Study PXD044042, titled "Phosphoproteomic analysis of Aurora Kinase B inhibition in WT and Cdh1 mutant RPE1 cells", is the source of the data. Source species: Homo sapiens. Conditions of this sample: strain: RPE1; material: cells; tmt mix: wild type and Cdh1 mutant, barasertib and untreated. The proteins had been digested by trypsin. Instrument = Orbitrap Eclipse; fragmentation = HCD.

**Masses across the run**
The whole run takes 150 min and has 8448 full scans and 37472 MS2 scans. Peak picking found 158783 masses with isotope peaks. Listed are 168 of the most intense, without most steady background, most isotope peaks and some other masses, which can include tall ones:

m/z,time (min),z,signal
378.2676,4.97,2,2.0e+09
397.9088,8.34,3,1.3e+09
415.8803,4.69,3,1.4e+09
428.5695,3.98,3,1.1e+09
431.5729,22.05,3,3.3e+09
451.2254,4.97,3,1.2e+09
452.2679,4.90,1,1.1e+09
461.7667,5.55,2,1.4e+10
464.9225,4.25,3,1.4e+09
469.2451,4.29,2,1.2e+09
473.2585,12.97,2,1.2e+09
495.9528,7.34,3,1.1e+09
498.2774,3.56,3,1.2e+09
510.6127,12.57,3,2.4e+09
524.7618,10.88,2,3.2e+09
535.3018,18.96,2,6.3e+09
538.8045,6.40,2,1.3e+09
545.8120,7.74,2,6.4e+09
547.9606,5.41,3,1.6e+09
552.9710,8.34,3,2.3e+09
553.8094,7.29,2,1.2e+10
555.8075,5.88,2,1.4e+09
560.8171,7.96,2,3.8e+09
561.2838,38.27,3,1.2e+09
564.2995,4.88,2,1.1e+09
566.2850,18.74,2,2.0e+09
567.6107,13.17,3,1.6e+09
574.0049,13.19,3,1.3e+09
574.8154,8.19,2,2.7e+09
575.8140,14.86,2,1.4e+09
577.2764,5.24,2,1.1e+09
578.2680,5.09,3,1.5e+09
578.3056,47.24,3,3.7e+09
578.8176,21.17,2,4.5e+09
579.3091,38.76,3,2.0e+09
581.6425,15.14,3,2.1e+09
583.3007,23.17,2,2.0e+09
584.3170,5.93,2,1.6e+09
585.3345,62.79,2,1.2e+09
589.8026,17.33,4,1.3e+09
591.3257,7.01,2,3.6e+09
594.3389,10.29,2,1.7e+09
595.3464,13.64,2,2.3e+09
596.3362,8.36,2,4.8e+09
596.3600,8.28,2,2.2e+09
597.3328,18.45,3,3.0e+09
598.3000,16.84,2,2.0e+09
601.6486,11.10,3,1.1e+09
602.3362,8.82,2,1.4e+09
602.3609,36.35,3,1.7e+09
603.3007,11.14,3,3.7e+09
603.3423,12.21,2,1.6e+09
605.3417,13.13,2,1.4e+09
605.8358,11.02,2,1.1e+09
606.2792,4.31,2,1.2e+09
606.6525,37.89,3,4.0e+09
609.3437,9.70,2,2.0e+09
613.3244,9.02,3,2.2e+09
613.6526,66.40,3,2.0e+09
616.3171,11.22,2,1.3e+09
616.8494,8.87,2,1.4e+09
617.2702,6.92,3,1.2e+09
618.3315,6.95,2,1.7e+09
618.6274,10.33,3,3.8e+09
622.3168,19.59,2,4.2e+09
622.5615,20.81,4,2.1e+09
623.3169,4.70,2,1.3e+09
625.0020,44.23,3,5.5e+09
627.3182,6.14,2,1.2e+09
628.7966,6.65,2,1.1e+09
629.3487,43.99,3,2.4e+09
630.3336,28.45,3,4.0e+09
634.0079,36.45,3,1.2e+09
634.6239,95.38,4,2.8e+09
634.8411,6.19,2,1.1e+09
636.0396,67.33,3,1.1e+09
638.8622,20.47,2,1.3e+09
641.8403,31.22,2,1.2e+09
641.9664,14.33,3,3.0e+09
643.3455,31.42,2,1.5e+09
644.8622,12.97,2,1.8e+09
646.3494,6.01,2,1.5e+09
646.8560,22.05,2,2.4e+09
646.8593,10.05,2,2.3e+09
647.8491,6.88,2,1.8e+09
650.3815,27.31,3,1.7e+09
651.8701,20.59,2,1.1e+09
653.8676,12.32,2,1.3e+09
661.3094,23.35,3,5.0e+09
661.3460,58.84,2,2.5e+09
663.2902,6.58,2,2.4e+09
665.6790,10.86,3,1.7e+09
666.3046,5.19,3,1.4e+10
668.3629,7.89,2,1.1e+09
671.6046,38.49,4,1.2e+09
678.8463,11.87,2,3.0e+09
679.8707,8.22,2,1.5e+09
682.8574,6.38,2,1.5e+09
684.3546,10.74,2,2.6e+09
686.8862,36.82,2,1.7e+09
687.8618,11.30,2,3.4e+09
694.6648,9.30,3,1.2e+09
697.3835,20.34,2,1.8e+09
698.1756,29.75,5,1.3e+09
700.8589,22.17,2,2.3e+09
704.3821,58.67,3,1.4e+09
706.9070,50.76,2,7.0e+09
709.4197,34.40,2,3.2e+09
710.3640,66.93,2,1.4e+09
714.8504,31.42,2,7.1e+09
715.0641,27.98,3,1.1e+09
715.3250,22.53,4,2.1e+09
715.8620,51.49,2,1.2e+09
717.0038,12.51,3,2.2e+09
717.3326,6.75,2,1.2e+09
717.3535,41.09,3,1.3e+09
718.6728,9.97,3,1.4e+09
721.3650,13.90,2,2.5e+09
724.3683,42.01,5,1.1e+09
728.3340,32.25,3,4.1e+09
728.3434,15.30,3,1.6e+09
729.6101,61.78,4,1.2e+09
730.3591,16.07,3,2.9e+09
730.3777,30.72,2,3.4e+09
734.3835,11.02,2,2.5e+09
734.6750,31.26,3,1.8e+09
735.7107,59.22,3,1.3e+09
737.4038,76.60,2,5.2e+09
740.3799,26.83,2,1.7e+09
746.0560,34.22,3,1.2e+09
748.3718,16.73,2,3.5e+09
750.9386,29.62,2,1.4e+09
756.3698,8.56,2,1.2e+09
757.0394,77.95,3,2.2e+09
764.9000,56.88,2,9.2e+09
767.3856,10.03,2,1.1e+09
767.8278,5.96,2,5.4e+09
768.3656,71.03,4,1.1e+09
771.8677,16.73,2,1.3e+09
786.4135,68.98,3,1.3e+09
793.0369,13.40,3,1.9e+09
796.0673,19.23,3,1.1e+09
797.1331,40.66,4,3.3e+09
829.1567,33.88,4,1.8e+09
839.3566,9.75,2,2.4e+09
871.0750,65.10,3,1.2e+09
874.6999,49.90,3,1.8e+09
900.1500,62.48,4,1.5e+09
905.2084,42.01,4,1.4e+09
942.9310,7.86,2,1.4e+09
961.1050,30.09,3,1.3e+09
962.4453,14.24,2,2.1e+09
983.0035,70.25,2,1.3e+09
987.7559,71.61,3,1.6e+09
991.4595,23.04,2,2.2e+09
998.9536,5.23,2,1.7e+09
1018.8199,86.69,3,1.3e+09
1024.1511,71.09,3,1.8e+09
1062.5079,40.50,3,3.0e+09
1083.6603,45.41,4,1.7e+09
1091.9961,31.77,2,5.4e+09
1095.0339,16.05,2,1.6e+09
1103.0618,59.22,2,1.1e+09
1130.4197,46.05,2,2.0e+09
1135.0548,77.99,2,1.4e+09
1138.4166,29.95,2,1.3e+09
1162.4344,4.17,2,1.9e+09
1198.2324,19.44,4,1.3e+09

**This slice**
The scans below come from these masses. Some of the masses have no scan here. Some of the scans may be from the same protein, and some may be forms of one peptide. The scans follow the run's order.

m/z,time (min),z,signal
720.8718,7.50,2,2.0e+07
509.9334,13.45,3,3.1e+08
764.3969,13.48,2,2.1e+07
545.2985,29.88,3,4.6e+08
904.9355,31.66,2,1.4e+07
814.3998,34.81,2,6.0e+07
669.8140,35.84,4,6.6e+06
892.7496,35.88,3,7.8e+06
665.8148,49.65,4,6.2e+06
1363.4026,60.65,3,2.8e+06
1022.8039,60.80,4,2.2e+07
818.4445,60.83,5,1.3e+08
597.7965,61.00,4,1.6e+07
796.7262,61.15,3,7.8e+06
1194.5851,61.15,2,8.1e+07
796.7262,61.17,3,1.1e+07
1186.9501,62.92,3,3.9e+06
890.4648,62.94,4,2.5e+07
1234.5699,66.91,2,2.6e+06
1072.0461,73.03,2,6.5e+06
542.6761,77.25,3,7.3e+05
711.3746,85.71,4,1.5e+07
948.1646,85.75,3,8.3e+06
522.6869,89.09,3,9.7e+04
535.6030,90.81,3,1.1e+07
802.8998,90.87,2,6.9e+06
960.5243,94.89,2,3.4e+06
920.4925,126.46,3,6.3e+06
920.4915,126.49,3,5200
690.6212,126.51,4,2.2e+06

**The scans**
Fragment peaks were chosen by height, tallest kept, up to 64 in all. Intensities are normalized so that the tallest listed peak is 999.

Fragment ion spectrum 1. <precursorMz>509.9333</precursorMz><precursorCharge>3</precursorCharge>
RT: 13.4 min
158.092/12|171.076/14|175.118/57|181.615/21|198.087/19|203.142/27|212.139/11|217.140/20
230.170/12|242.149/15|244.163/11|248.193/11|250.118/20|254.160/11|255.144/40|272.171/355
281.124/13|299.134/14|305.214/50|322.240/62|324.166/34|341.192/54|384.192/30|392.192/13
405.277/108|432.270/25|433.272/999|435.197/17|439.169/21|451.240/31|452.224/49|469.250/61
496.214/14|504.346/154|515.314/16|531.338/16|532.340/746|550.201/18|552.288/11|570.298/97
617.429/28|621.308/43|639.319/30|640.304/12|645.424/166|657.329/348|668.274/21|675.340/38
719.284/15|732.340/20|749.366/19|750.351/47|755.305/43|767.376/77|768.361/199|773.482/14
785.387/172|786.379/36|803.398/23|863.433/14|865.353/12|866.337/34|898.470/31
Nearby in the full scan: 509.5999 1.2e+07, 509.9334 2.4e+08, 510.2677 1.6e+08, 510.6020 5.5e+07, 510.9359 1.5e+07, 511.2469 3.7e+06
What each peak is:
y1-NH3: 158.092
y1: 175.118
int. LQ: 242.149
y2-H2O: 254.160
y2-NH3: 255.144
y2: 272.171
tag ion: 305.214
y3-H3PO4: 341.192
a1: 405.277
b1: 433.272
y3: 439.169
y4-H3PO4: 469.250
a2: 504.346
b2-NH3: 515.314
b2: 532.340
y4-NH3: 550.201
y5-H3PO4: 570.298
a3: 617.429
b3: 645.424
y6-H3PO4: 657.329
y5: 668.274
y6: 755.305
b4: 773.482
y7-H3PO4: 785.387
y7-H2O: 865.353
y7-NH3: 866.337
y8-H3PO4: 898.470
What it could be:
* (tmtpro)-QVLQSTQS(ph)PR (0.99)

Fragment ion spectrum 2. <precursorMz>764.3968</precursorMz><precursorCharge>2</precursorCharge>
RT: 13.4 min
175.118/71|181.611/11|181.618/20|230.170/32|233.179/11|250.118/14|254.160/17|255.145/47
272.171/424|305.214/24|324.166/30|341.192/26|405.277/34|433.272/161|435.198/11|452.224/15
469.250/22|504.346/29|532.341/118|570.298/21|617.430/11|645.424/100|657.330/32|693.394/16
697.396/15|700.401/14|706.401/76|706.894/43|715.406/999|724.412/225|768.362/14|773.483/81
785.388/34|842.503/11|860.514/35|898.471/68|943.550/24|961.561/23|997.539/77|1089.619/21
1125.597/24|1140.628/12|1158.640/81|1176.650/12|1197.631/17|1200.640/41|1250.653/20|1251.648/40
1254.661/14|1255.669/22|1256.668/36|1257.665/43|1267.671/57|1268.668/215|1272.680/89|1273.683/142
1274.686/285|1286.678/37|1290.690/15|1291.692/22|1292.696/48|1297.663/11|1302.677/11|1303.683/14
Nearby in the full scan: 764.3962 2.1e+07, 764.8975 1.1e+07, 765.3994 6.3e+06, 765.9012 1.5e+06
The same neutral mass as scan 1, at another charge and at about the same time. The peaks in common include scan 1's b1, b2, b3, b4, y1 and y2.
What each peak is:
y1: 175.118
y2-H2O: 254.160
y2-NH3: 255.145
y2: 272.171
tag ion: 305.214
y3-H3PO4: 341.192
a1: 405.277
b1: 433.272
y4-H3PO4: 469.250
a2: 504.346
b2: 532.341
y5-H3PO4: 570.298
a3: 617.430
b3: 645.424
y6-H3PO4: 657.330
precursor-H3PO4++: 715.406
b4: 773.483
y7-H3PO4: 785.388
b5-H2O: 842.503
b5: 860.514
y8-H3PO4: 898.471
b6-H2O: 943.550
b6: 961.561
y9-H3PO4: 997.539
b7: 1089.619
b8-H3PO4: 1158.640
What it could be:
* (tmtpro)-QVLQSTQS(ph)PR (0.99)

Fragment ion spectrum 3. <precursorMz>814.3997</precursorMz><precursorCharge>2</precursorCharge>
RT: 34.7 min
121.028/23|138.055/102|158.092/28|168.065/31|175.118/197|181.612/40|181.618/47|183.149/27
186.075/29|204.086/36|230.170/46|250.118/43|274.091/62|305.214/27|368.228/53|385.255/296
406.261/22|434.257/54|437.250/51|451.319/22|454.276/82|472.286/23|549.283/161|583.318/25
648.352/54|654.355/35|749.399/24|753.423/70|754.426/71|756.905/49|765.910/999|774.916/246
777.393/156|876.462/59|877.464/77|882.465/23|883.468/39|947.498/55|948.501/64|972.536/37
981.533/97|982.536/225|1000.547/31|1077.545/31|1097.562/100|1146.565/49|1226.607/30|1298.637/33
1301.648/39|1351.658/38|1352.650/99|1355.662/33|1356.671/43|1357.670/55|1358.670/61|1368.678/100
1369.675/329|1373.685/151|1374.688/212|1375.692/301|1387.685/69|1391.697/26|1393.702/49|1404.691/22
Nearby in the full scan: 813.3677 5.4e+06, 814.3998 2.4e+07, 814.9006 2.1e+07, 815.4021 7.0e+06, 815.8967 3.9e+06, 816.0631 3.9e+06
What each peak is:
y1-NH3: 158.092
y1: 175.118
tag ion: 305.214
y3-NH3: 368.228
y3: 385.255
a1: 406.261
b1: 434.257
y4-H3PO4: 454.276
b2: 549.283
y5-H3PO4: 583.318
b3: 648.352
y6-H3PO4: 654.355
a4: 749.399
y7-H3PO4: 753.423
b4: 777.393
b5: 876.462
y8-H3PO4: 882.465
b6: 947.498
b6 isotope: 948.501
y9-H3PO4: 981.533
What it could be:
* (tmtpro)-EDVEVAES(ph)PLR (0.99)

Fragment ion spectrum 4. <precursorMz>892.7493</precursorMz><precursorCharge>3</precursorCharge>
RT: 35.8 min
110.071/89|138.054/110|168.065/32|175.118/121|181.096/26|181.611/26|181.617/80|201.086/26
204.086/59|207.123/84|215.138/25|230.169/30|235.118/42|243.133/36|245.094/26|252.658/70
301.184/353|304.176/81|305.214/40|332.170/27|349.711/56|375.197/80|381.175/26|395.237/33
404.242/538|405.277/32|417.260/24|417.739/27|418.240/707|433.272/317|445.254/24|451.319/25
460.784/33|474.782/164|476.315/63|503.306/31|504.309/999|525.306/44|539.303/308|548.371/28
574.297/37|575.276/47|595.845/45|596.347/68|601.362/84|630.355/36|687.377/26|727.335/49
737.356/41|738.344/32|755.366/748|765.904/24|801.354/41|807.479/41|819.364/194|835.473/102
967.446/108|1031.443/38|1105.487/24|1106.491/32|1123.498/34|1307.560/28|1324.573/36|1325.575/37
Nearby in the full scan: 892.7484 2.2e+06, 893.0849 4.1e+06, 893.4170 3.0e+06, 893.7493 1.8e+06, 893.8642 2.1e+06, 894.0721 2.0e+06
What each peak is:
immonium H: 110.071
y1: 175.118
int. AE: 201.086
int. PH-CO: 207.123
int. IE-CO: 215.138
int. PH: 235.118
int. IE: 243.133
int. PM(ox): 245.094
tag ion: 305.214
int. PPH: 332.170
y3: 375.197
a1: 405.277
b5++: 418.240
b1: 433.272
int. PPHI: 445.254
b6++: 474.782
a2: 476.315
b2: 504.309
b7++: 539.303
int. PPHIE: 574.297
y5: 575.276
b8++: 595.845
b3: 601.362
b9-H3PO4++: 630.355
b10-H3PO4++: 687.377
y7-CH4SO: 755.366
y7-H2O: 801.354
a5: 807.479
y7: 819.364
b5: 835.473
y9-CH4SO: 967.446
y9: 1031.443
What it could be:
* (tmtpro)-QAPPHIELS(ph)NSSPDPM(ox)AEAER (0.90)
* (tmtpro)-QAPPHIELSNSS(ph)PDPM(ox)AEAER (0.05)

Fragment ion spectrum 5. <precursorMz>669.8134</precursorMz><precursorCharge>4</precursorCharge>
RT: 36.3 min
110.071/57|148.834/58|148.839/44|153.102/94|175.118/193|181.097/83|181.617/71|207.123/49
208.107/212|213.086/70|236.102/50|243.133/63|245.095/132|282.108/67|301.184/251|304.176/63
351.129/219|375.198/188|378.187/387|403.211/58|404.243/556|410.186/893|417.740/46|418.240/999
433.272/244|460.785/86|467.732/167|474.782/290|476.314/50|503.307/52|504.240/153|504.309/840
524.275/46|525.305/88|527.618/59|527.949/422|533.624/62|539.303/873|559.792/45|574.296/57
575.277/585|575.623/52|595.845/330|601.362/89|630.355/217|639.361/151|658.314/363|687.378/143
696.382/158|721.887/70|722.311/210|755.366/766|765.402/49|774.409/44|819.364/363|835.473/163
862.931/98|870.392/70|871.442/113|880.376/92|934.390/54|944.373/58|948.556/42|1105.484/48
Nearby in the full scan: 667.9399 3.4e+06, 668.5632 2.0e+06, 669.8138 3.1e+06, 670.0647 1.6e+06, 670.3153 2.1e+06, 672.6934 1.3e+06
Same neutral mass as scan 4, in a different charge state and at about the same time. A modification may sit on another residue here, which would move the fragments between the two sites. Recurring here: that scan's b5++, b6++, b7++, b8++, y1, y3, y5 and y7.
What each peak is:
immonium H: 110.071
y1: 175.118
int. PD: 213.086
int. IE: 243.133
int. PM(ox): 245.095
y3: 375.198
y7-CH4SO++: 378.187
int. APPH: 403.211
y7++: 410.186
b5++: 418.240
b1: 433.272
b6++: 474.782
a2: 476.314
y4: 504.240
b2: 504.309
b7++: 539.303
int. PPHIE: 574.296
y5: 575.277
b8++: 595.845
b3: 601.362
b9-H2O++: 630.355
b9++: 639.361
y6-CH4SO: 658.314
b10-H2O++: 687.378
b10++: 696.382
y6: 722.311
y7-CH4SO: 755.366
b12-H3PO4++: 774.409
y7: 819.364
b5: 835.473
y8-CH4SO: 870.392
y8: 934.390
b6: 948.556
What it could be:
* (tmtpro)-QAPPHIELSNSS(ph)PDPM(ox)AEAER (0.65)
* (tmtpro)-QAPPHIELSNS(ph)SPDPM(ox)AEAER (0.15)
* (tmtpro)-QAPPHIELS(ph)NSSPDPM(ox)AEAER (0.15)

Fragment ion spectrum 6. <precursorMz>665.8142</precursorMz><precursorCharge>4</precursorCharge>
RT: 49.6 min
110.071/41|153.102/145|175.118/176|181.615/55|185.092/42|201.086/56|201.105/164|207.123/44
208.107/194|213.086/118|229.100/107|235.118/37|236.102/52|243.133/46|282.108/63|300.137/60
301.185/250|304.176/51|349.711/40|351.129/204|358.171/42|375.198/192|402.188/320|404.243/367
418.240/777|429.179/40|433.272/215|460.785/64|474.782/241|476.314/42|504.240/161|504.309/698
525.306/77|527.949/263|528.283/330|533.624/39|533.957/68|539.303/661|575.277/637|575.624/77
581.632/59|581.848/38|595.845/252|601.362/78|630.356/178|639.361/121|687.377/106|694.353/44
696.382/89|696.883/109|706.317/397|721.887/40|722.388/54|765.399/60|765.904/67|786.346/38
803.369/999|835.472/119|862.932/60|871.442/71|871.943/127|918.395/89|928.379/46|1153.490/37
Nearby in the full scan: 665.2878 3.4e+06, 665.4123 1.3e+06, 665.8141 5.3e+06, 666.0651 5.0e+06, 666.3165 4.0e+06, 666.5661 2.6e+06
Against scan 4, the neutral mass is about 16.00 Da lighter. The peaks in common include scan 4's b5, b5++, b6++, b7++, b8++, y1, y3 and y5. Moved by the same mass: scan 4's y7 to 803.369.
What each peak is:
immonium H: 110.071
y1: 175.118
int. PD-CO: 185.092
int. AE: 201.086
int. PM-CO: 201.105
int. PH-CO: 207.123
int. PD: 213.086
int. PM: 229.100
int. PH: 235.118
int. IE: 243.133
int. PMA: 300.137
y3-NH3: 358.171
y3: 375.198
y7++: 402.188
b5++: 418.240
int. PMAE: 429.179
b1: 433.272
b6++: 474.782
a2: 476.314
y4: 504.240
b2: 504.309
b7++: 539.303
y5: 575.277
b8++: 595.845
b3: 601.362
b9-H2O++: 630.356
b9++: 639.361
b10-H2O++: 687.377
b10++: 696.382
b10++ isotope: 696.883
y6: 706.317
y7-NH3: 786.346
y7: 803.369
b5: 835.472
y8: 918.395
What it could be:
* (tmtpro)-QAPPHIELSNSS(ph)PDPMAEAER (0.70)
* (tmtpro)-QAPPHIELSNS(ph)SPDPMAEAER (0.15)
* (tmtpro)-QAPPHIELS(ph)NSSPDPMAEAER (0.15)

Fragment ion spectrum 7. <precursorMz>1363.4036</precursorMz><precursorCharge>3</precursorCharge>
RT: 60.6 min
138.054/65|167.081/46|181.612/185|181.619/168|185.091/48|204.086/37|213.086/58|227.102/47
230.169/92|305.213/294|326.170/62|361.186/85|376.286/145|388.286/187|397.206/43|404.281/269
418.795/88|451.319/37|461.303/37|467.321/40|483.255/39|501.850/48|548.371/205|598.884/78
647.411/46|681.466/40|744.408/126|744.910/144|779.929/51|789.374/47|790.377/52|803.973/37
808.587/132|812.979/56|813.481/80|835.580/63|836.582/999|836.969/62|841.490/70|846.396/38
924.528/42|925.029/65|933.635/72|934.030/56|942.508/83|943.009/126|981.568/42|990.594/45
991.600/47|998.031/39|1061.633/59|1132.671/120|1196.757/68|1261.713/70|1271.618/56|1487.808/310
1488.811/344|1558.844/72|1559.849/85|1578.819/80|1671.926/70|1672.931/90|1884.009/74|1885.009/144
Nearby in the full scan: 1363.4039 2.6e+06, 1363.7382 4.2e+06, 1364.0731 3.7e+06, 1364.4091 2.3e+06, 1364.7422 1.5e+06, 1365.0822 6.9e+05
What each peak is:
int. PS-H2O: 167.081
int. PS: 185.091
int. PD: 213.086
int. PE: 227.102
tag ion: 305.213
int. PDL: 326.170
a1: 376.286
int. PDLA: 397.206
b1: 404.281
b2++: 418.795
y1: 451.319
b3++: 467.321
y2: 548.371
b6-H3PO4++: 598.884
b7-H3PO4++: 647.411
y11++: 744.408
y11++ isotope: 744.910
y12++: 779.929
a2: 808.587
b10-H3PO4++: 812.979
b10-H3PO4++ isotope: 813.481
b2: 836.582
b11-H3PO4++: 841.490
b3: 933.635
y15++: 942.508
y15++ isotope: 943.009
y6: 990.594
y6 isotope: 991.600
y16-NH3++: 998.031
y7: 1061.633
y8: 1132.671
b6-H3PO4: 1196.757
y9: 1261.713
y11: 1487.808
y11 isotope: 1488.811
y12: 1558.844
y12 isotope: 1559.849
y13: 1671.926
y13 isotope: 1672.931
y15: 1884.009
y15 isotope: 1885.009
What it could be:
* (tmtpro)-VK(tmtpro)PPPS(ph)PTTEGPSLQPDLAPEEAAGTQRPK(tmtpro) (0.98)

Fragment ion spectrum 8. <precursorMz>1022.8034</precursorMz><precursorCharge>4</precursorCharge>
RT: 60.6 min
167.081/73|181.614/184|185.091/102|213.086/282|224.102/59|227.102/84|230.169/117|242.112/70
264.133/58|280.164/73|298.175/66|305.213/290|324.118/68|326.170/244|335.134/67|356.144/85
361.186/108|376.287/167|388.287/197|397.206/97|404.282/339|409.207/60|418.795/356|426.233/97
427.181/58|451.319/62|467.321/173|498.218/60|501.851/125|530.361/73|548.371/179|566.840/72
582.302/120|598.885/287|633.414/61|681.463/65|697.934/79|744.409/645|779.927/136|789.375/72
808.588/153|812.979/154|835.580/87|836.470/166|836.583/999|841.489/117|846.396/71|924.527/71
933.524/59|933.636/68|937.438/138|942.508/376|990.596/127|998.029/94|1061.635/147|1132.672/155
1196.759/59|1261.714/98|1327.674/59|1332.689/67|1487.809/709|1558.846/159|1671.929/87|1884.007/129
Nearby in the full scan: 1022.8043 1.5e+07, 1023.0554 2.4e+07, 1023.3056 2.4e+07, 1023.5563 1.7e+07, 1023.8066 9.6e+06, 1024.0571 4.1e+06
The same neutral mass as scan 7, at another charge and at about the same time. The peaks in common include that scan's y9, y11, y11++, y12, y12++, y13, y15 and y15++.
What each peak is:
int. PS-H2O: 167.081
int. PS: 185.091
int. PD: 213.086
int. GPS-H2O: 224.102
int. PE: 227.102
int. GPS: 242.112
int. PSL-H2O: 280.164
int. PSL: 298.175
tag ion: 305.213
int. PDL: 326.170
int. PEE: 356.144
a1: 376.287
int. PDLA: 397.206
b1: 404.282
b2++: 418.795
int. PSLQ: 426.233
int. APEE: 427.181
y1: 451.319
b3++: 467.321
int. PEEAA: 498.218
y2-H2O: 530.361
y2: 548.371
y8++: 566.840
b6-H3PO4++: 598.885
b8-H3PO4++: 697.934
y11++: 744.409
y12++: 779.927
a2: 808.588
b10-H3PO4++: 812.979
y13++: 836.470
b2: 836.583
b11-H3PO4++: 841.489
b13-H3PO4++: 933.524
b3: 933.636
y15++: 942.508
y6: 990.596
y16-NH3++: 998.029
y7: 1061.635
y8: 1132.672
b6-H3PO4: 1196.759
y9: 1261.714
y11: 1487.809
y12: 1558.846
y13: 1671.929
y15: 1884.007
What it could be:
* (tmtpro)-VK(tmtpro)PPPS(ph)PTTEGPSLQPDLAPEEAAGTQRPK(tmtpro) (0.98)

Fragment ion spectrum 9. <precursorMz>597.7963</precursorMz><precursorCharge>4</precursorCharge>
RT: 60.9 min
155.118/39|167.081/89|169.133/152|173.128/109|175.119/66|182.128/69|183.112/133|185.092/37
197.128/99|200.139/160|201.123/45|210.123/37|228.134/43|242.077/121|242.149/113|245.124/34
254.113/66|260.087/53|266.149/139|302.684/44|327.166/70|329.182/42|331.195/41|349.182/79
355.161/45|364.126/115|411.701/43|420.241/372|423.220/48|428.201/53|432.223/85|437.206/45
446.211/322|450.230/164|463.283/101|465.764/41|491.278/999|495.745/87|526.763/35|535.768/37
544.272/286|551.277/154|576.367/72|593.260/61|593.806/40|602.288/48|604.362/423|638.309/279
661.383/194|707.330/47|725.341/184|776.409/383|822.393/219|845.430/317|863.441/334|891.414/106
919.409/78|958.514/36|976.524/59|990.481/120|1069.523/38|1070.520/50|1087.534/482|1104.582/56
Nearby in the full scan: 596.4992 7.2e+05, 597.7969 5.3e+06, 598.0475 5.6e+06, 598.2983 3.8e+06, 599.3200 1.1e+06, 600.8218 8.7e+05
What each peak is:
int. PS-H2O: 167.081
int. VP-CO: 169.133
int. SL-CO: 173.128
y1: 175.119
int. SL-H2O: 183.112
int. PS: 185.092
int. VP: 197.128
int. QV-CO: 200.139
int. SL: 201.123
int. QV: 228.134
int. GDS-H2O: 242.077
int. LQ: 242.149
y2-NH3: 245.124
int. GDS: 260.087
int. SLQ: 329.182
y3: 349.182
int. PVS(ph): 364.126
y8++: 411.701
b1: 420.241
y4-H2O: 432.223
y9-H3PO4++: 446.211
y4: 450.230
a2: 463.283
b2: 491.278
y10-H3PO4++: 495.745
y11-H3PO4++: 544.272
y5: 551.277
a3: 576.367
y11++: 593.260
y12-H3PO4++: 593.806
b3: 604.362
y6: 638.309
b4: 661.383
y7-H2O: 707.330
y7: 725.341
b5: 776.409
y8: 822.393
b6-H2O: 845.430
b6: 863.441
y9-H3PO4: 891.414
b7-H2O: 958.514
b7: 976.524
y10-H3PO4: 990.481
y11-H3PO4: 1087.534
b8: 1104.582
What it could be:
* (tmtpro)-DALGDSLQVPVS(ph)PSSTTSSR (0.99)

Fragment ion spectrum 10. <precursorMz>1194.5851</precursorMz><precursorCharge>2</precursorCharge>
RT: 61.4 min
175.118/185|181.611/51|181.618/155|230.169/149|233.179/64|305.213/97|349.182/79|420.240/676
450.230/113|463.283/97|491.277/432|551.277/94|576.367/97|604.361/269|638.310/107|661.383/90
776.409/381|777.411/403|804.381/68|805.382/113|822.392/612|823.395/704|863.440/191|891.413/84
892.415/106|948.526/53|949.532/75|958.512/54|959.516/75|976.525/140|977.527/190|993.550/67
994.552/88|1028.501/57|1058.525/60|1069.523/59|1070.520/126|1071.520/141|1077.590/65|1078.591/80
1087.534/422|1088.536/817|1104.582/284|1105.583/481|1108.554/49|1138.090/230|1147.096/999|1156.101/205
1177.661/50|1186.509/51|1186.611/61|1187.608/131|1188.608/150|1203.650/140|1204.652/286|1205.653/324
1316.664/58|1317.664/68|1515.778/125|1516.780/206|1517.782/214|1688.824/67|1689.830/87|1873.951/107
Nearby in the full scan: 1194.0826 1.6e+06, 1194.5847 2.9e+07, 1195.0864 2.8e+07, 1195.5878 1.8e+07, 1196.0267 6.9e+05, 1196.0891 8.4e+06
The same neutral mass as scan 9, at another charge and at about the same time. Recurring here: scan 9's b7, b8, y1, y3, y4, y5, y6 and y8.
What each peak is:
y1: 175.118
tag ion: 305.213
y3: 349.182
b1: 420.240
y4: 450.230
a2: 463.283
b2: 491.277
y5: 551.277
a3: 576.367
b3: 604.361
y6: 638.310
b4: 661.383
b5: 776.409
y8-H2O: 804.381
y8: 822.392
b6: 863.440
y9-H3PO4: 891.413
a7: 948.526
b7-H2O: 958.512
b7: 976.525
y11-H3PO4: 1087.534
b8: 1104.582
b9: 1203.650
What it could be:
* (tmtpro)-DALGDSLQVPVS(ph)PSSTTSSR (0.98)

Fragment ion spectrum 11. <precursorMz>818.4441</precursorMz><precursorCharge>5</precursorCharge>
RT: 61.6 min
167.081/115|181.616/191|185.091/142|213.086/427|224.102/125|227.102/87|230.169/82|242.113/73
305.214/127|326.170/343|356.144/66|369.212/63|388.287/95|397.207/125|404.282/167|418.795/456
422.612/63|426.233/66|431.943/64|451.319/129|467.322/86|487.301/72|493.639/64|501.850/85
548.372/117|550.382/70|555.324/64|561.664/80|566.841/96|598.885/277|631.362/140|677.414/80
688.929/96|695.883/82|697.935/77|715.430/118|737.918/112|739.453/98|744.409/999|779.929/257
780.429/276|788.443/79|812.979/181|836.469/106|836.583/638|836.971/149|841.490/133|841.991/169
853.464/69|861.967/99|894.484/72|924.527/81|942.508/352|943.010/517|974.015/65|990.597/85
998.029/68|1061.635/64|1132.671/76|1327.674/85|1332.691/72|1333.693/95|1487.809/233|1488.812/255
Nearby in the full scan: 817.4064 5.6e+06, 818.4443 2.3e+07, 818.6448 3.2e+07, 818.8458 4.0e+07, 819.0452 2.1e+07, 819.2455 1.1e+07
Same neutral mass as scan 8, at another charge. Shared peaks include scan 8's y7, y8, y8++, y11, y11++, y12++, y13++ and y15++.
What each peak is:
int. PS-H2O: 167.081
int. PS: 185.091
int. PD: 213.086
int. GPS-H2O: 224.102
int. PE: 227.102
int. GPS: 242.113
tag ion: 305.214
int. PDL: 326.170
int. PEE: 356.144
int. PDLA: 397.207
b1: 404.282
b2++: 418.795
int. PSLQ: 426.233
y1: 451.319
b3++: 467.322
y2: 548.372
y8++: 566.841
b6-H3PO4++: 598.885
y9++: 631.362
y10++: 695.883
b8-H3PO4++: 697.935
b8-H2O++: 737.918
y11++: 744.409
y12++: 779.929
y12++ isotope: 780.429
b9-H2O++: 788.443
b10-H3PO4++: 812.979
y13++: 836.469
b2: 836.583
y13++ isotope: 836.971
b11-H3PO4++: 841.490
b11-H3PO4++ isotope: 841.991
b10++: 861.967
y15++: 942.508
y15++ isotope: 943.010
b13-NH3++: 974.015
y6: 990.597
y16-NH3++: 998.029
y7: 1061.635
y8: 1132.671
y11: 1487.809
y11 isotope: 1488.812
What it could be:
* (tmtpro)-VK(tmtpro)PPPS(ph)PTTEGPSLQPDLAPEEAAGTQRPK(tmtpro) (0.98)

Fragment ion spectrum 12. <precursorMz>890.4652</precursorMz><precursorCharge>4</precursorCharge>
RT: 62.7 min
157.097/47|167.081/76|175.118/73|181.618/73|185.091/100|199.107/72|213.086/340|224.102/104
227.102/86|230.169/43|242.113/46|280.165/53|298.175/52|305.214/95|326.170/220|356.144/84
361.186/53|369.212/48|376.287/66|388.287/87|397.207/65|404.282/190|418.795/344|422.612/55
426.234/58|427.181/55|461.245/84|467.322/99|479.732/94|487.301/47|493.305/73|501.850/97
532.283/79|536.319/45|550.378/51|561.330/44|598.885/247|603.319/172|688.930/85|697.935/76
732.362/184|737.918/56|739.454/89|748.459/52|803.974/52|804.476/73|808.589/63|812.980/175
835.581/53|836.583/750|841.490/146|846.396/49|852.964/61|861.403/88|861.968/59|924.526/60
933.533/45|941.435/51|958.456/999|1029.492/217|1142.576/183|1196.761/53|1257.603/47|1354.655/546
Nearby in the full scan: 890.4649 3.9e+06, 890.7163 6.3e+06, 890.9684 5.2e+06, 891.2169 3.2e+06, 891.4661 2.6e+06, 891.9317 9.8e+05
Compared with scan 11, the neutral mass is about 529.35 Da lighter. The peaks in common include that scan's b1, b2, b2++, b3++ and b10++. Moved by the same mass, divided by the ion's charge: that scan's y6 to 461.245 (y4 here), y7 to 532.283 (y5 here), y8 to 603.319 (y6 here), y11 to 958.456 (y9 here), y11++ to 479.732 (y9++ here).
What each peak is:
int. PS-CO: 157.097
int. PS-H2O: 167.081
y1: 175.118
int. PS: 185.091
int. PT: 199.107
int. PD: 213.086
int. GPS-H2O: 224.102
int. PE: 227.102
int. GPS: 242.113
int. PSL-H2O: 280.165
int. PSL: 298.175
tag ion: 305.214
int. PDL: 326.170
int. PEE: 356.144
a1: 376.287
int. PDLA: 397.207
b1: 404.282
b2++: 418.795
int. PSLQ: 426.234
int. APEE: 427.181
y4: 461.245
b3++: 467.322
y9++: 479.732
y5: 532.283
b6-H3PO4++: 598.885
y6: 603.319
b8-H3PO4++: 697.935
y7: 732.362
b8-H2O++: 737.918
b9-H3PO4++: 748.459
a2: 808.589
b10-H3PO4++: 812.980
b2: 836.583
b11-H3PO4++: 841.490
b10-H2O++: 852.964
y8: 861.403
b10++: 861.968
b13-H3PO4++: 933.533
y9-NH3: 941.435
y9: 958.456
y10: 1029.492
y11: 1142.576
b6-H3PO4: 1196.761
y12: 1257.603
y13: 1354.655
What it could be:
* (tmtpro)-VK(tmtpro)PPPS(ph)PTTEGPSLQPDLAPEEAAGTQR (0.98)

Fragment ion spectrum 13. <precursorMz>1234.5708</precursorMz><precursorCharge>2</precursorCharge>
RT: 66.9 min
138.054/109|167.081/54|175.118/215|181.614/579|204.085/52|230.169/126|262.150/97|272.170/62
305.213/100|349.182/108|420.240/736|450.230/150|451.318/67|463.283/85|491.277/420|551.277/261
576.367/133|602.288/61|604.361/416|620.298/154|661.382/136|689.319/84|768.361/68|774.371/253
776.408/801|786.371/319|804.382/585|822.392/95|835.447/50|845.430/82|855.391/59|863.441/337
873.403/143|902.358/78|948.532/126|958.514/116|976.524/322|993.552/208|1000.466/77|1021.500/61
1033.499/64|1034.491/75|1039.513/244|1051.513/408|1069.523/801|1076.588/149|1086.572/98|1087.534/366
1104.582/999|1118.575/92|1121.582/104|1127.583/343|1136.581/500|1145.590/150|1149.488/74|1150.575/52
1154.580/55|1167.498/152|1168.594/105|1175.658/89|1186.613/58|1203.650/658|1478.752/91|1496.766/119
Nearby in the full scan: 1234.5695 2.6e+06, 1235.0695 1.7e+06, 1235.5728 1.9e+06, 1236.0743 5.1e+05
Compared with scan 9, this peptide measures about 79.97 Da heavier. The peaks in common include that scan's b5, b6, b7, b8, y1, y3, y4 and y5. Moved by the same mass: scan 9's y8 to 902.358.
What each peak is:
y1: 175.118
y2: 262.150
tag ion: 305.213
y3: 349.182
b1: 420.240
y4: 450.230
a2: 463.283
b2: 491.277
y5: 551.277
a3: 576.367
b3: 604.361
y6-H3PO4: 620.298
b4: 661.382
b5: 776.408
y8-H3PO4: 804.382
a6: 835.447
b6-H2O: 845.430
y16-H3PO4++: 855.391
b6: 863.441
y8: 902.358
a7: 948.532
b7-H2O: 958.514
b7: 976.524
a8: 1076.588
b8-H2O: 1086.572
b8: 1104.582
y11-H3PO4: 1167.498
a9: 1175.658
b9-NH3: 1186.613
b9: 1203.650
What it could be:
* (tmtpro)-DALGDSLQVPVS(ph)PSS(ph)TTSSR (0.90)
* (tmtpro)-DALGDSLQVPVS(ph)PS(ph)STTSSR (0.05)

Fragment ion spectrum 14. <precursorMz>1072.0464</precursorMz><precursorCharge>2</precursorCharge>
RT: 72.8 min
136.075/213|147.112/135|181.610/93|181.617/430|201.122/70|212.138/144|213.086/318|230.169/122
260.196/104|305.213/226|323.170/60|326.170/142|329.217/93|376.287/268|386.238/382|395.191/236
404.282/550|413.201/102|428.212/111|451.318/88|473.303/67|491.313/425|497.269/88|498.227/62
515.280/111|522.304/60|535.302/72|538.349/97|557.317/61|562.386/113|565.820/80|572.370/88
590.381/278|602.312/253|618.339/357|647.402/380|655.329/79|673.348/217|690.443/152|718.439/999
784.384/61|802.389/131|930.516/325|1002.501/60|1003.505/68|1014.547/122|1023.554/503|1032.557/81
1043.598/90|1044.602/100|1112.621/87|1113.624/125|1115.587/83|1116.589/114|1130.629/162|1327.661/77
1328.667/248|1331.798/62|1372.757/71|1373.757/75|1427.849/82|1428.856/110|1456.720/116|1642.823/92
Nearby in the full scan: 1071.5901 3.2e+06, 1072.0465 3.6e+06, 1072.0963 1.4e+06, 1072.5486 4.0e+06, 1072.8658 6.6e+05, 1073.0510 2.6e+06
What each peak is: no ion series assigned
What it could be: unassigned

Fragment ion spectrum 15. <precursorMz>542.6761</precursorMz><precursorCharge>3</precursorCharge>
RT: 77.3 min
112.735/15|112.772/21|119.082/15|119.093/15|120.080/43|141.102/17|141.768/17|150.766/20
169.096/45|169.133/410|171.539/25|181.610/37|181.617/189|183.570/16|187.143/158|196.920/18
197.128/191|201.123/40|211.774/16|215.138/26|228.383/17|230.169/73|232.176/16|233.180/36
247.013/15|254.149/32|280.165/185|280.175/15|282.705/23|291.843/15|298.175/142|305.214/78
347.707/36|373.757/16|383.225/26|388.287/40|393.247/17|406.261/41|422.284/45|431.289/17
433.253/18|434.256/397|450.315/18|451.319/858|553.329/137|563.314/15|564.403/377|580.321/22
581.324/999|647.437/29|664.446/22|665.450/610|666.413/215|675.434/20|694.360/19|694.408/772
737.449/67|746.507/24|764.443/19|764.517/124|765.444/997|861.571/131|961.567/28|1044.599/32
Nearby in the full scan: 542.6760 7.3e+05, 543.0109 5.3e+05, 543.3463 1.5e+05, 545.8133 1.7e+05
What each peak is:
immonium F: 120.080
int. AP-CO: 141.102
int. AP: 169.096
int. PV-CO: 169.133
int. TL-CO: 187.143
int. PV: 197.128
int. VT: 201.123
int. TL: 215.138
int. PVT-H2O: 280.165
y2++: 282.705
int. PVT: 298.175
tag ion: 305.214
y4-H2O++: 373.757
a1: 406.261
y5-H2O++: 422.284
y5++: 431.289
b1: 434.256
y1: 451.319
a2: 553.329
b2-H2O: 563.314
y2: 564.403
b2: 581.324
y3-H2O: 647.437
y3: 665.450
a3: 666.413
b3: 694.408
a4: 737.449
y4-H2O: 746.507
y4: 764.517
b4: 765.444
y5: 861.571
b6: 961.567
b7-H2O: 1044.599
What it could be:
* (tmtpro)-EFIAPVTLK(tmtpro) (0.99)

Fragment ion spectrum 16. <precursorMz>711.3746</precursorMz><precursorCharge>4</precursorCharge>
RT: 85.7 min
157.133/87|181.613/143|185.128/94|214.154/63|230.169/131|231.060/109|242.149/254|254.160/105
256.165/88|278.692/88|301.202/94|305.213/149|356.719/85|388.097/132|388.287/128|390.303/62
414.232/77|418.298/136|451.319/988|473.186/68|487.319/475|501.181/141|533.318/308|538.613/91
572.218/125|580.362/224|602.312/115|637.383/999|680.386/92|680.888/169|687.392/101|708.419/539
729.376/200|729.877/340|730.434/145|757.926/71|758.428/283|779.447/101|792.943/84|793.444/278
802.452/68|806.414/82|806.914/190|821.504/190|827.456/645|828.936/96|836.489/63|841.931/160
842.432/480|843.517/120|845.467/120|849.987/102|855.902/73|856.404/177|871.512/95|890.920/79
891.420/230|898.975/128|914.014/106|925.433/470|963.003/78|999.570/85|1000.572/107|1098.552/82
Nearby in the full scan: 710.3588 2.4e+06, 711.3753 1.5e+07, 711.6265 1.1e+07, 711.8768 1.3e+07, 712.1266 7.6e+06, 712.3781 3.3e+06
What each peak is:
int. AL-CO: 157.133
int. AL: 185.128
int. LQ-CO: 214.154
int. LQ: 242.149
int. PR: 254.160
tag ion: 305.213
a1: 390.303
b1: 418.298
y1: 451.319
b2-H3PO4: 487.319
y2: 580.362
y3: 637.383
y4: 708.419
b10-H3PO4++: 729.376
b10-H3PO4++ isotope: 729.877
b12-H3PO4++: 806.414
y5: 821.504
b5-H3PO4: 827.456
b13-H3PO4++: 841.931
b13++: 890.920
b5: 925.433
What it could be:
* (tmtpro)-LS(ph)PQDPRPLS(ph)PGALQLAGEK(tmtpro) (0.99)

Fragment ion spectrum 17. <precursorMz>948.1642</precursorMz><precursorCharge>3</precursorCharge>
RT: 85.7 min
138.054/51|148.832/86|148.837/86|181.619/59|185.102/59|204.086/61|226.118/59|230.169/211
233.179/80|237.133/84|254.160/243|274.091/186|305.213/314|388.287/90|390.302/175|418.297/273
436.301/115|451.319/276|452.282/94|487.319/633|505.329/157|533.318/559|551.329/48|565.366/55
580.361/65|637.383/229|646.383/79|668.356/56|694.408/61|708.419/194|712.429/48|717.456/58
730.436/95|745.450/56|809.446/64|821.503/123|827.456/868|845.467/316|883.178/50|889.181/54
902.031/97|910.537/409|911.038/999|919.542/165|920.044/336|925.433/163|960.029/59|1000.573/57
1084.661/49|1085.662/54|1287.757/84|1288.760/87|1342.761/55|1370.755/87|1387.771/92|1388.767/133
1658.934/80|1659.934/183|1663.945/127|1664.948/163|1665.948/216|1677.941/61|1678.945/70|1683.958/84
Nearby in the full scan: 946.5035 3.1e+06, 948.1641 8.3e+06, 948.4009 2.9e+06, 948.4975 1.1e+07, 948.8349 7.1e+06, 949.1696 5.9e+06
The same neutral mass as scan 16, at another charge and at about the same time. Shared peaks include scan 16's b1, b5, y1, y2, y3, y4 and y5.
What each peak is:
int. PGA: 226.118
tag ion: 305.213
a1: 390.302
b1: 418.297
y1: 451.319
b2-H3PO4: 487.319
y2: 580.361
y3: 637.383
y4: 708.419
b4-H3PO4: 712.429
y5: 821.503
b5-H3PO4: 827.456
y15-H3PO4++: 910.537
b5: 925.433
y10: 1287.757
y10 isotope: 1288.760
What it could be:
* (tmtpro)-LS(ph)PQDPRPLS(ph)PGALQLAGEK(tmtpro) (0.99)

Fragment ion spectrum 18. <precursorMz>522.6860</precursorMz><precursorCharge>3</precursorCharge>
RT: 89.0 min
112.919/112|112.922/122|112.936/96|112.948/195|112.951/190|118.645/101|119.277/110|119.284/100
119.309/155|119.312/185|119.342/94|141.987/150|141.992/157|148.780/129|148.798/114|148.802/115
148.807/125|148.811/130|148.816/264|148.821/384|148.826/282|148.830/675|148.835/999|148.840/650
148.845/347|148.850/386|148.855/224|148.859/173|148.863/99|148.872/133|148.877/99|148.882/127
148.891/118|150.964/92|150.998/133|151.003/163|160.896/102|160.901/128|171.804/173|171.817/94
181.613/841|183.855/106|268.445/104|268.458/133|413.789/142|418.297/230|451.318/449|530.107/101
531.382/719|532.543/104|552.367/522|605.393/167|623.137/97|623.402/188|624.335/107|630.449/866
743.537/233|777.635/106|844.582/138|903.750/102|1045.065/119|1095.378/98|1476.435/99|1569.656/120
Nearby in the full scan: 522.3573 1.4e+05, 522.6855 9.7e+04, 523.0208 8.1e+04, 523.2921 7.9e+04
What each peak is:
b1: 418.297
y1: 451.318
b2: 531.382
y2: 552.367
y3-H2O: 605.393
y3: 623.402
b3: 630.449
b4: 743.537
b5: 844.582
What it could be:
* (tmtpro)-LLVITVATK(tmtpro) (0.90)
* (tmtpro)-LLVLTVATK(tmtpro) (0.10)

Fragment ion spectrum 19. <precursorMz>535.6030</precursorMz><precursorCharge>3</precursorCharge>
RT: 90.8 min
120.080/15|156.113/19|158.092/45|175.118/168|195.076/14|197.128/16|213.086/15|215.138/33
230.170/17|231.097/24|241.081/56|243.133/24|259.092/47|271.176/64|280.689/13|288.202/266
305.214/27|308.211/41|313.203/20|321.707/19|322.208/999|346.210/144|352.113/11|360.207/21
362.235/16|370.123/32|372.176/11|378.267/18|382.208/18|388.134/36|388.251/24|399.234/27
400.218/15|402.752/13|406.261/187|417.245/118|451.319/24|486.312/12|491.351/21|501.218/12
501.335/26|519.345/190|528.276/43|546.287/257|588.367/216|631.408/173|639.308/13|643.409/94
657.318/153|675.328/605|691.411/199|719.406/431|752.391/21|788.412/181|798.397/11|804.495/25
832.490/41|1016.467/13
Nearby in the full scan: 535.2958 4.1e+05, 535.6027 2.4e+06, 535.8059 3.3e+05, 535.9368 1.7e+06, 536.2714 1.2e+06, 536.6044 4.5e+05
What each peak is:
y1-NH3: 158.092
y1: 175.118
int. IE-CO: 215.138
int. EE-CO: 231.097
int. EE-H2O: 241.081
int. IE: 243.133
int. EE: 259.092
y2-NH3: 271.176
y2: 288.202
tag ion: 305.214
int. EEE-H2O: 370.123
int. IEE: 372.176
a1: 378.267
int. EEE: 388.134
y3-H2O: 399.234
y3-NH3: 400.218
b1: 406.261
y3: 417.245
a2: 491.351
int. IEEE: 501.218
b2-H2O: 501.335
b2: 519.345
y4-H2O: 528.276
y4: 546.287
b3-H3PO4: 588.367
y5-H2O: 657.318
y5: 675.328
b4-H3PO4: 719.406
y6: 788.412
b5-H3PO4: 832.490
What it could be:
* (tmtpro)-TLS(ph)MIEEEIR (0.99)

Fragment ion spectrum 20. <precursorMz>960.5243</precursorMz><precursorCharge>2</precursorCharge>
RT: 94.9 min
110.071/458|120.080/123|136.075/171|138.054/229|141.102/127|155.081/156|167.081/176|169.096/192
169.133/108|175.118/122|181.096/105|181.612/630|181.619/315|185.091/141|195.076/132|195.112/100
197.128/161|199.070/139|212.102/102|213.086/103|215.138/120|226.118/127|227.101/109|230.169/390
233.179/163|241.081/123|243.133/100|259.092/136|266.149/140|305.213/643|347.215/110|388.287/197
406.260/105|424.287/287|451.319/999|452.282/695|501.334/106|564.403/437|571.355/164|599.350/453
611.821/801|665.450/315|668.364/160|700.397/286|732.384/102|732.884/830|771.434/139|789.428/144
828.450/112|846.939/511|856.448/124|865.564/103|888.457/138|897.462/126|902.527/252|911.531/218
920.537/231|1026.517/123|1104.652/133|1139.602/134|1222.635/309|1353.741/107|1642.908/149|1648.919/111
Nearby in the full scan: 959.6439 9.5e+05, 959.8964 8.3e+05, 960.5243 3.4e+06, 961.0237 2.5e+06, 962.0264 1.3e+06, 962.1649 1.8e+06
What each peak is:
immonium F: 120.080
tag ion: 305.213
a1: 424.287
y1: 451.319
b1: 452.282
y2: 564.403
a2: 571.355
b2: 599.350
y3: 665.450
b3: 700.397
b5-H3PO4: 856.448
y5: 865.564
precursor-H3PO4++: 911.531
What it could be:
* (tmtpro)-FFTS(ph)STSLTLK(tmtpro) (0.55)
* (tmtpro)-FFTSS(ph)TSLTLK(tmtpro) (0.35)
* (tmtpro)-FFTSST(ph)SLTLK(tmtpro) (0.05)

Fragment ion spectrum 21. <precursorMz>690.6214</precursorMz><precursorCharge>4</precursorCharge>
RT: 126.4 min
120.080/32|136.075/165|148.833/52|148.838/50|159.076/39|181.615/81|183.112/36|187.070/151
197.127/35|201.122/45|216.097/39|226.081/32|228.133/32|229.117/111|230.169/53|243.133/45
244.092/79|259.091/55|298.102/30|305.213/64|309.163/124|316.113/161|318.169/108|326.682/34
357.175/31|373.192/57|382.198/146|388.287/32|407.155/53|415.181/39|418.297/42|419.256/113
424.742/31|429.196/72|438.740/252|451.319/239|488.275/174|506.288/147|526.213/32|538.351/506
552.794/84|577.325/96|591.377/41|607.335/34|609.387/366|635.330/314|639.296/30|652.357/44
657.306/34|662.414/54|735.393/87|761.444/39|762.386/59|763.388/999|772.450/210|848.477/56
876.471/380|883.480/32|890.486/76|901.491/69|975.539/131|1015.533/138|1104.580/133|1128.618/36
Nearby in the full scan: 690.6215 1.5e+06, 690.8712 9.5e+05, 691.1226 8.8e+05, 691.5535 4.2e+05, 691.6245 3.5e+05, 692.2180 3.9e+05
What each peak is:
immonium Y: 136.075
int. AS: 159.076
int. GE: 187.070
int. VE-CO: 201.122
int. NE-CO: 216.097
int. NE-H2O: 226.081
int. IN: 228.133
int. VE: 229.117
int. EL: 243.133
int. NE: 244.092
int. EE: 259.091
int. GEE-H2O: 298.102
tag ion: 305.213
int. GEE: 316.113
int. INE: 357.175
int. NEY: 407.155
int. EVGE: 415.181
b1: 419.256
int. GEEL: 429.196
y1: 451.319
b2-H2O: 488.275
b2: 506.288
y2: 538.351
y3-H2O: 591.377
a3: 607.335
y3: 609.387
b3: 635.330
a4: 735.393
b4: 763.388
y4: 772.450
a5: 848.477
b5: 876.471
y5-H2O: 883.480
y5: 901.491
b6: 975.539
y6: 1015.533
b7: 1104.580
y7: 1128.618
What it could be:
* (tmtpro)-NSEQIVEVGEELINEYASK(tmtpro) (0.99)

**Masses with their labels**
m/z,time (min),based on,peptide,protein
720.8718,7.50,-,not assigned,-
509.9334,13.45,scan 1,(tmtpro)-QVLQSTQS(ph)PR,PALM2AKAP2
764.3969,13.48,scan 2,(tmtpro)-QVLQSTQS(ph)PR,PALM2AKAP2
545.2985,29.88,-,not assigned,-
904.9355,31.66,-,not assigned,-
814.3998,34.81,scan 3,(tmtpro)-EDVEVAES(ph)PLR,NUP88
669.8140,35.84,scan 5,(tmtpro)-QAPPHIELSNSS(ph)PDPM(ox)AEAER (site uncertain),PALM2AKAP2
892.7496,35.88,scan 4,(tmtpro)-QAPPHIELS(ph)NSSPDPM(ox)AEAER (site uncertain),PALM2AKAP2
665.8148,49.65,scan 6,(tmtpro)-QAPPHIELSNSS(ph)PDPMAEAER (site uncertain),PALM2AKAP2
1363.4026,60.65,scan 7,(tmtpro)-VK(tmtpro)PPPS(ph)PTTEGPSLQPDLAPEEAAGTQRPK(tmtpro),PALM2AKAP2
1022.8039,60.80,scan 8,(tmtpro)-VK(tmtpro)PPPS(ph)PTTEGPSLQPDLAPEEAAGTQRPK(tmtpro),PALM2AKAP2
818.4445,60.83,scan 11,(tmtpro)-VK(tmtpro)PPPS(ph)PTTEGPSLQPDLAPEEAAGTQRPK(tmtpro),PALM2AKAP2
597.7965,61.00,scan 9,(tmtpro)-DALGDSLQVPVS(ph)PSSTTSSR,PALM2AKAP2
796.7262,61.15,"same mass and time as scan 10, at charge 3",(tmtpro)-DALGDSLQVPVS(ph)PSSTTSSR,PALM2AKAP2
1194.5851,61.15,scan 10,(tmtpro)-DALGDSLQVPVS(ph)PSSTTSSR,PALM2AKAP2
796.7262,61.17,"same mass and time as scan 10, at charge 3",(tmtpro)-DALGDSLQVPVS(ph)PSSTTSSR,PALM2AKAP2
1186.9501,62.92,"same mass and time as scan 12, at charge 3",(tmtpro)-VK(tmtpro)PPPS(ph)PTTEGPSLQPDLAPEEAAGTQR,PALM2AKAP2
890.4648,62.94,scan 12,(tmtpro)-VK(tmtpro)PPPS(ph)PTTEGPSLQPDLAPEEAAGTQR,PALM2AKAP2
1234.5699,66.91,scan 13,(tmtpro)-DALGDSLQVPVS(ph)PSS(ph)TTSSR (site uncertain),PALM2AKAP2
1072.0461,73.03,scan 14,not assigned,-
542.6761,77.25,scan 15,(tmtpro)-EFIAPVTLK(tmtpro),PLOD2
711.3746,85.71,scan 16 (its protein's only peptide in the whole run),(tmtpro)-LS(ph)PQDPRPLS(ph)PGALQLAGEK(tmtpro),DOT1L (rests on one peptide)
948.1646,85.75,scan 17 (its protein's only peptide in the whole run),(tmtpro)-LS(ph)PQDPRPLS(ph)PGALQLAGEK(tmtpro),DOT1L (rests on one peptide)
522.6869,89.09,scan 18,(tmtpro)-LLVITVATK(tmtpro),PLOD2 (or a close relative)
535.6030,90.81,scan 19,(tmtpro)-TLS(ph)MIEEEIR,PALM2AKAP2
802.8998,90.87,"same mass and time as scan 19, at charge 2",(tmtpro)-TLS(ph)MIEEEIR,PALM2AKAP2
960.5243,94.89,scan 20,(tmtpro)-FFTS(ph)STSLTLK(tmtpro) (site uncertain),NUP88
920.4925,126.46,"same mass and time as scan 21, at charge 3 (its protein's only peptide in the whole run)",(tmtpro)-NSEQIVEVGEELINEYASK(tmtpro),EMC2 (rests on one peptide)
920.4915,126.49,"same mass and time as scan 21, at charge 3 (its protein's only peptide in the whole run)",(tmtpro)-NSEQIVEVGEELINEYASK(tmtpro),EMC2 (rests on one peptide)
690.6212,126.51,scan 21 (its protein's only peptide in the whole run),(tmtpro)-NSEQIVEVGEELINEYASK(tmtpro),EMC2 (rests on one peptide)

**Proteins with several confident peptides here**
- Scans 1, 2, 4, 5, 6, 7, 8, 9, 10, 11, 12, 13 and 19: 6 peptides of PALM2-AKAP2 fusion protein (PALM2AKAP2, Q9Y2D5). These scans cover residues 341-361, 372-391, 949-958, 972-981 and 1004-1033 of its 1103 residues.
- Scans 3 and 20: 2 peptides of Nuclear pore complex protein Nup88 (NUP88, Q99567). These scans cover residues 164-174 and 510-520 of its 741 residues.
- Scans 15 and 18: 2 peptides of Procollagen-lysine,2-oxoglutarate 5-dioxygenase 2 (PLOD2, O00469). These scans cover residues 39-47 and 628-636 of its 737 residues. 1 of the peptides could also come from a close relative.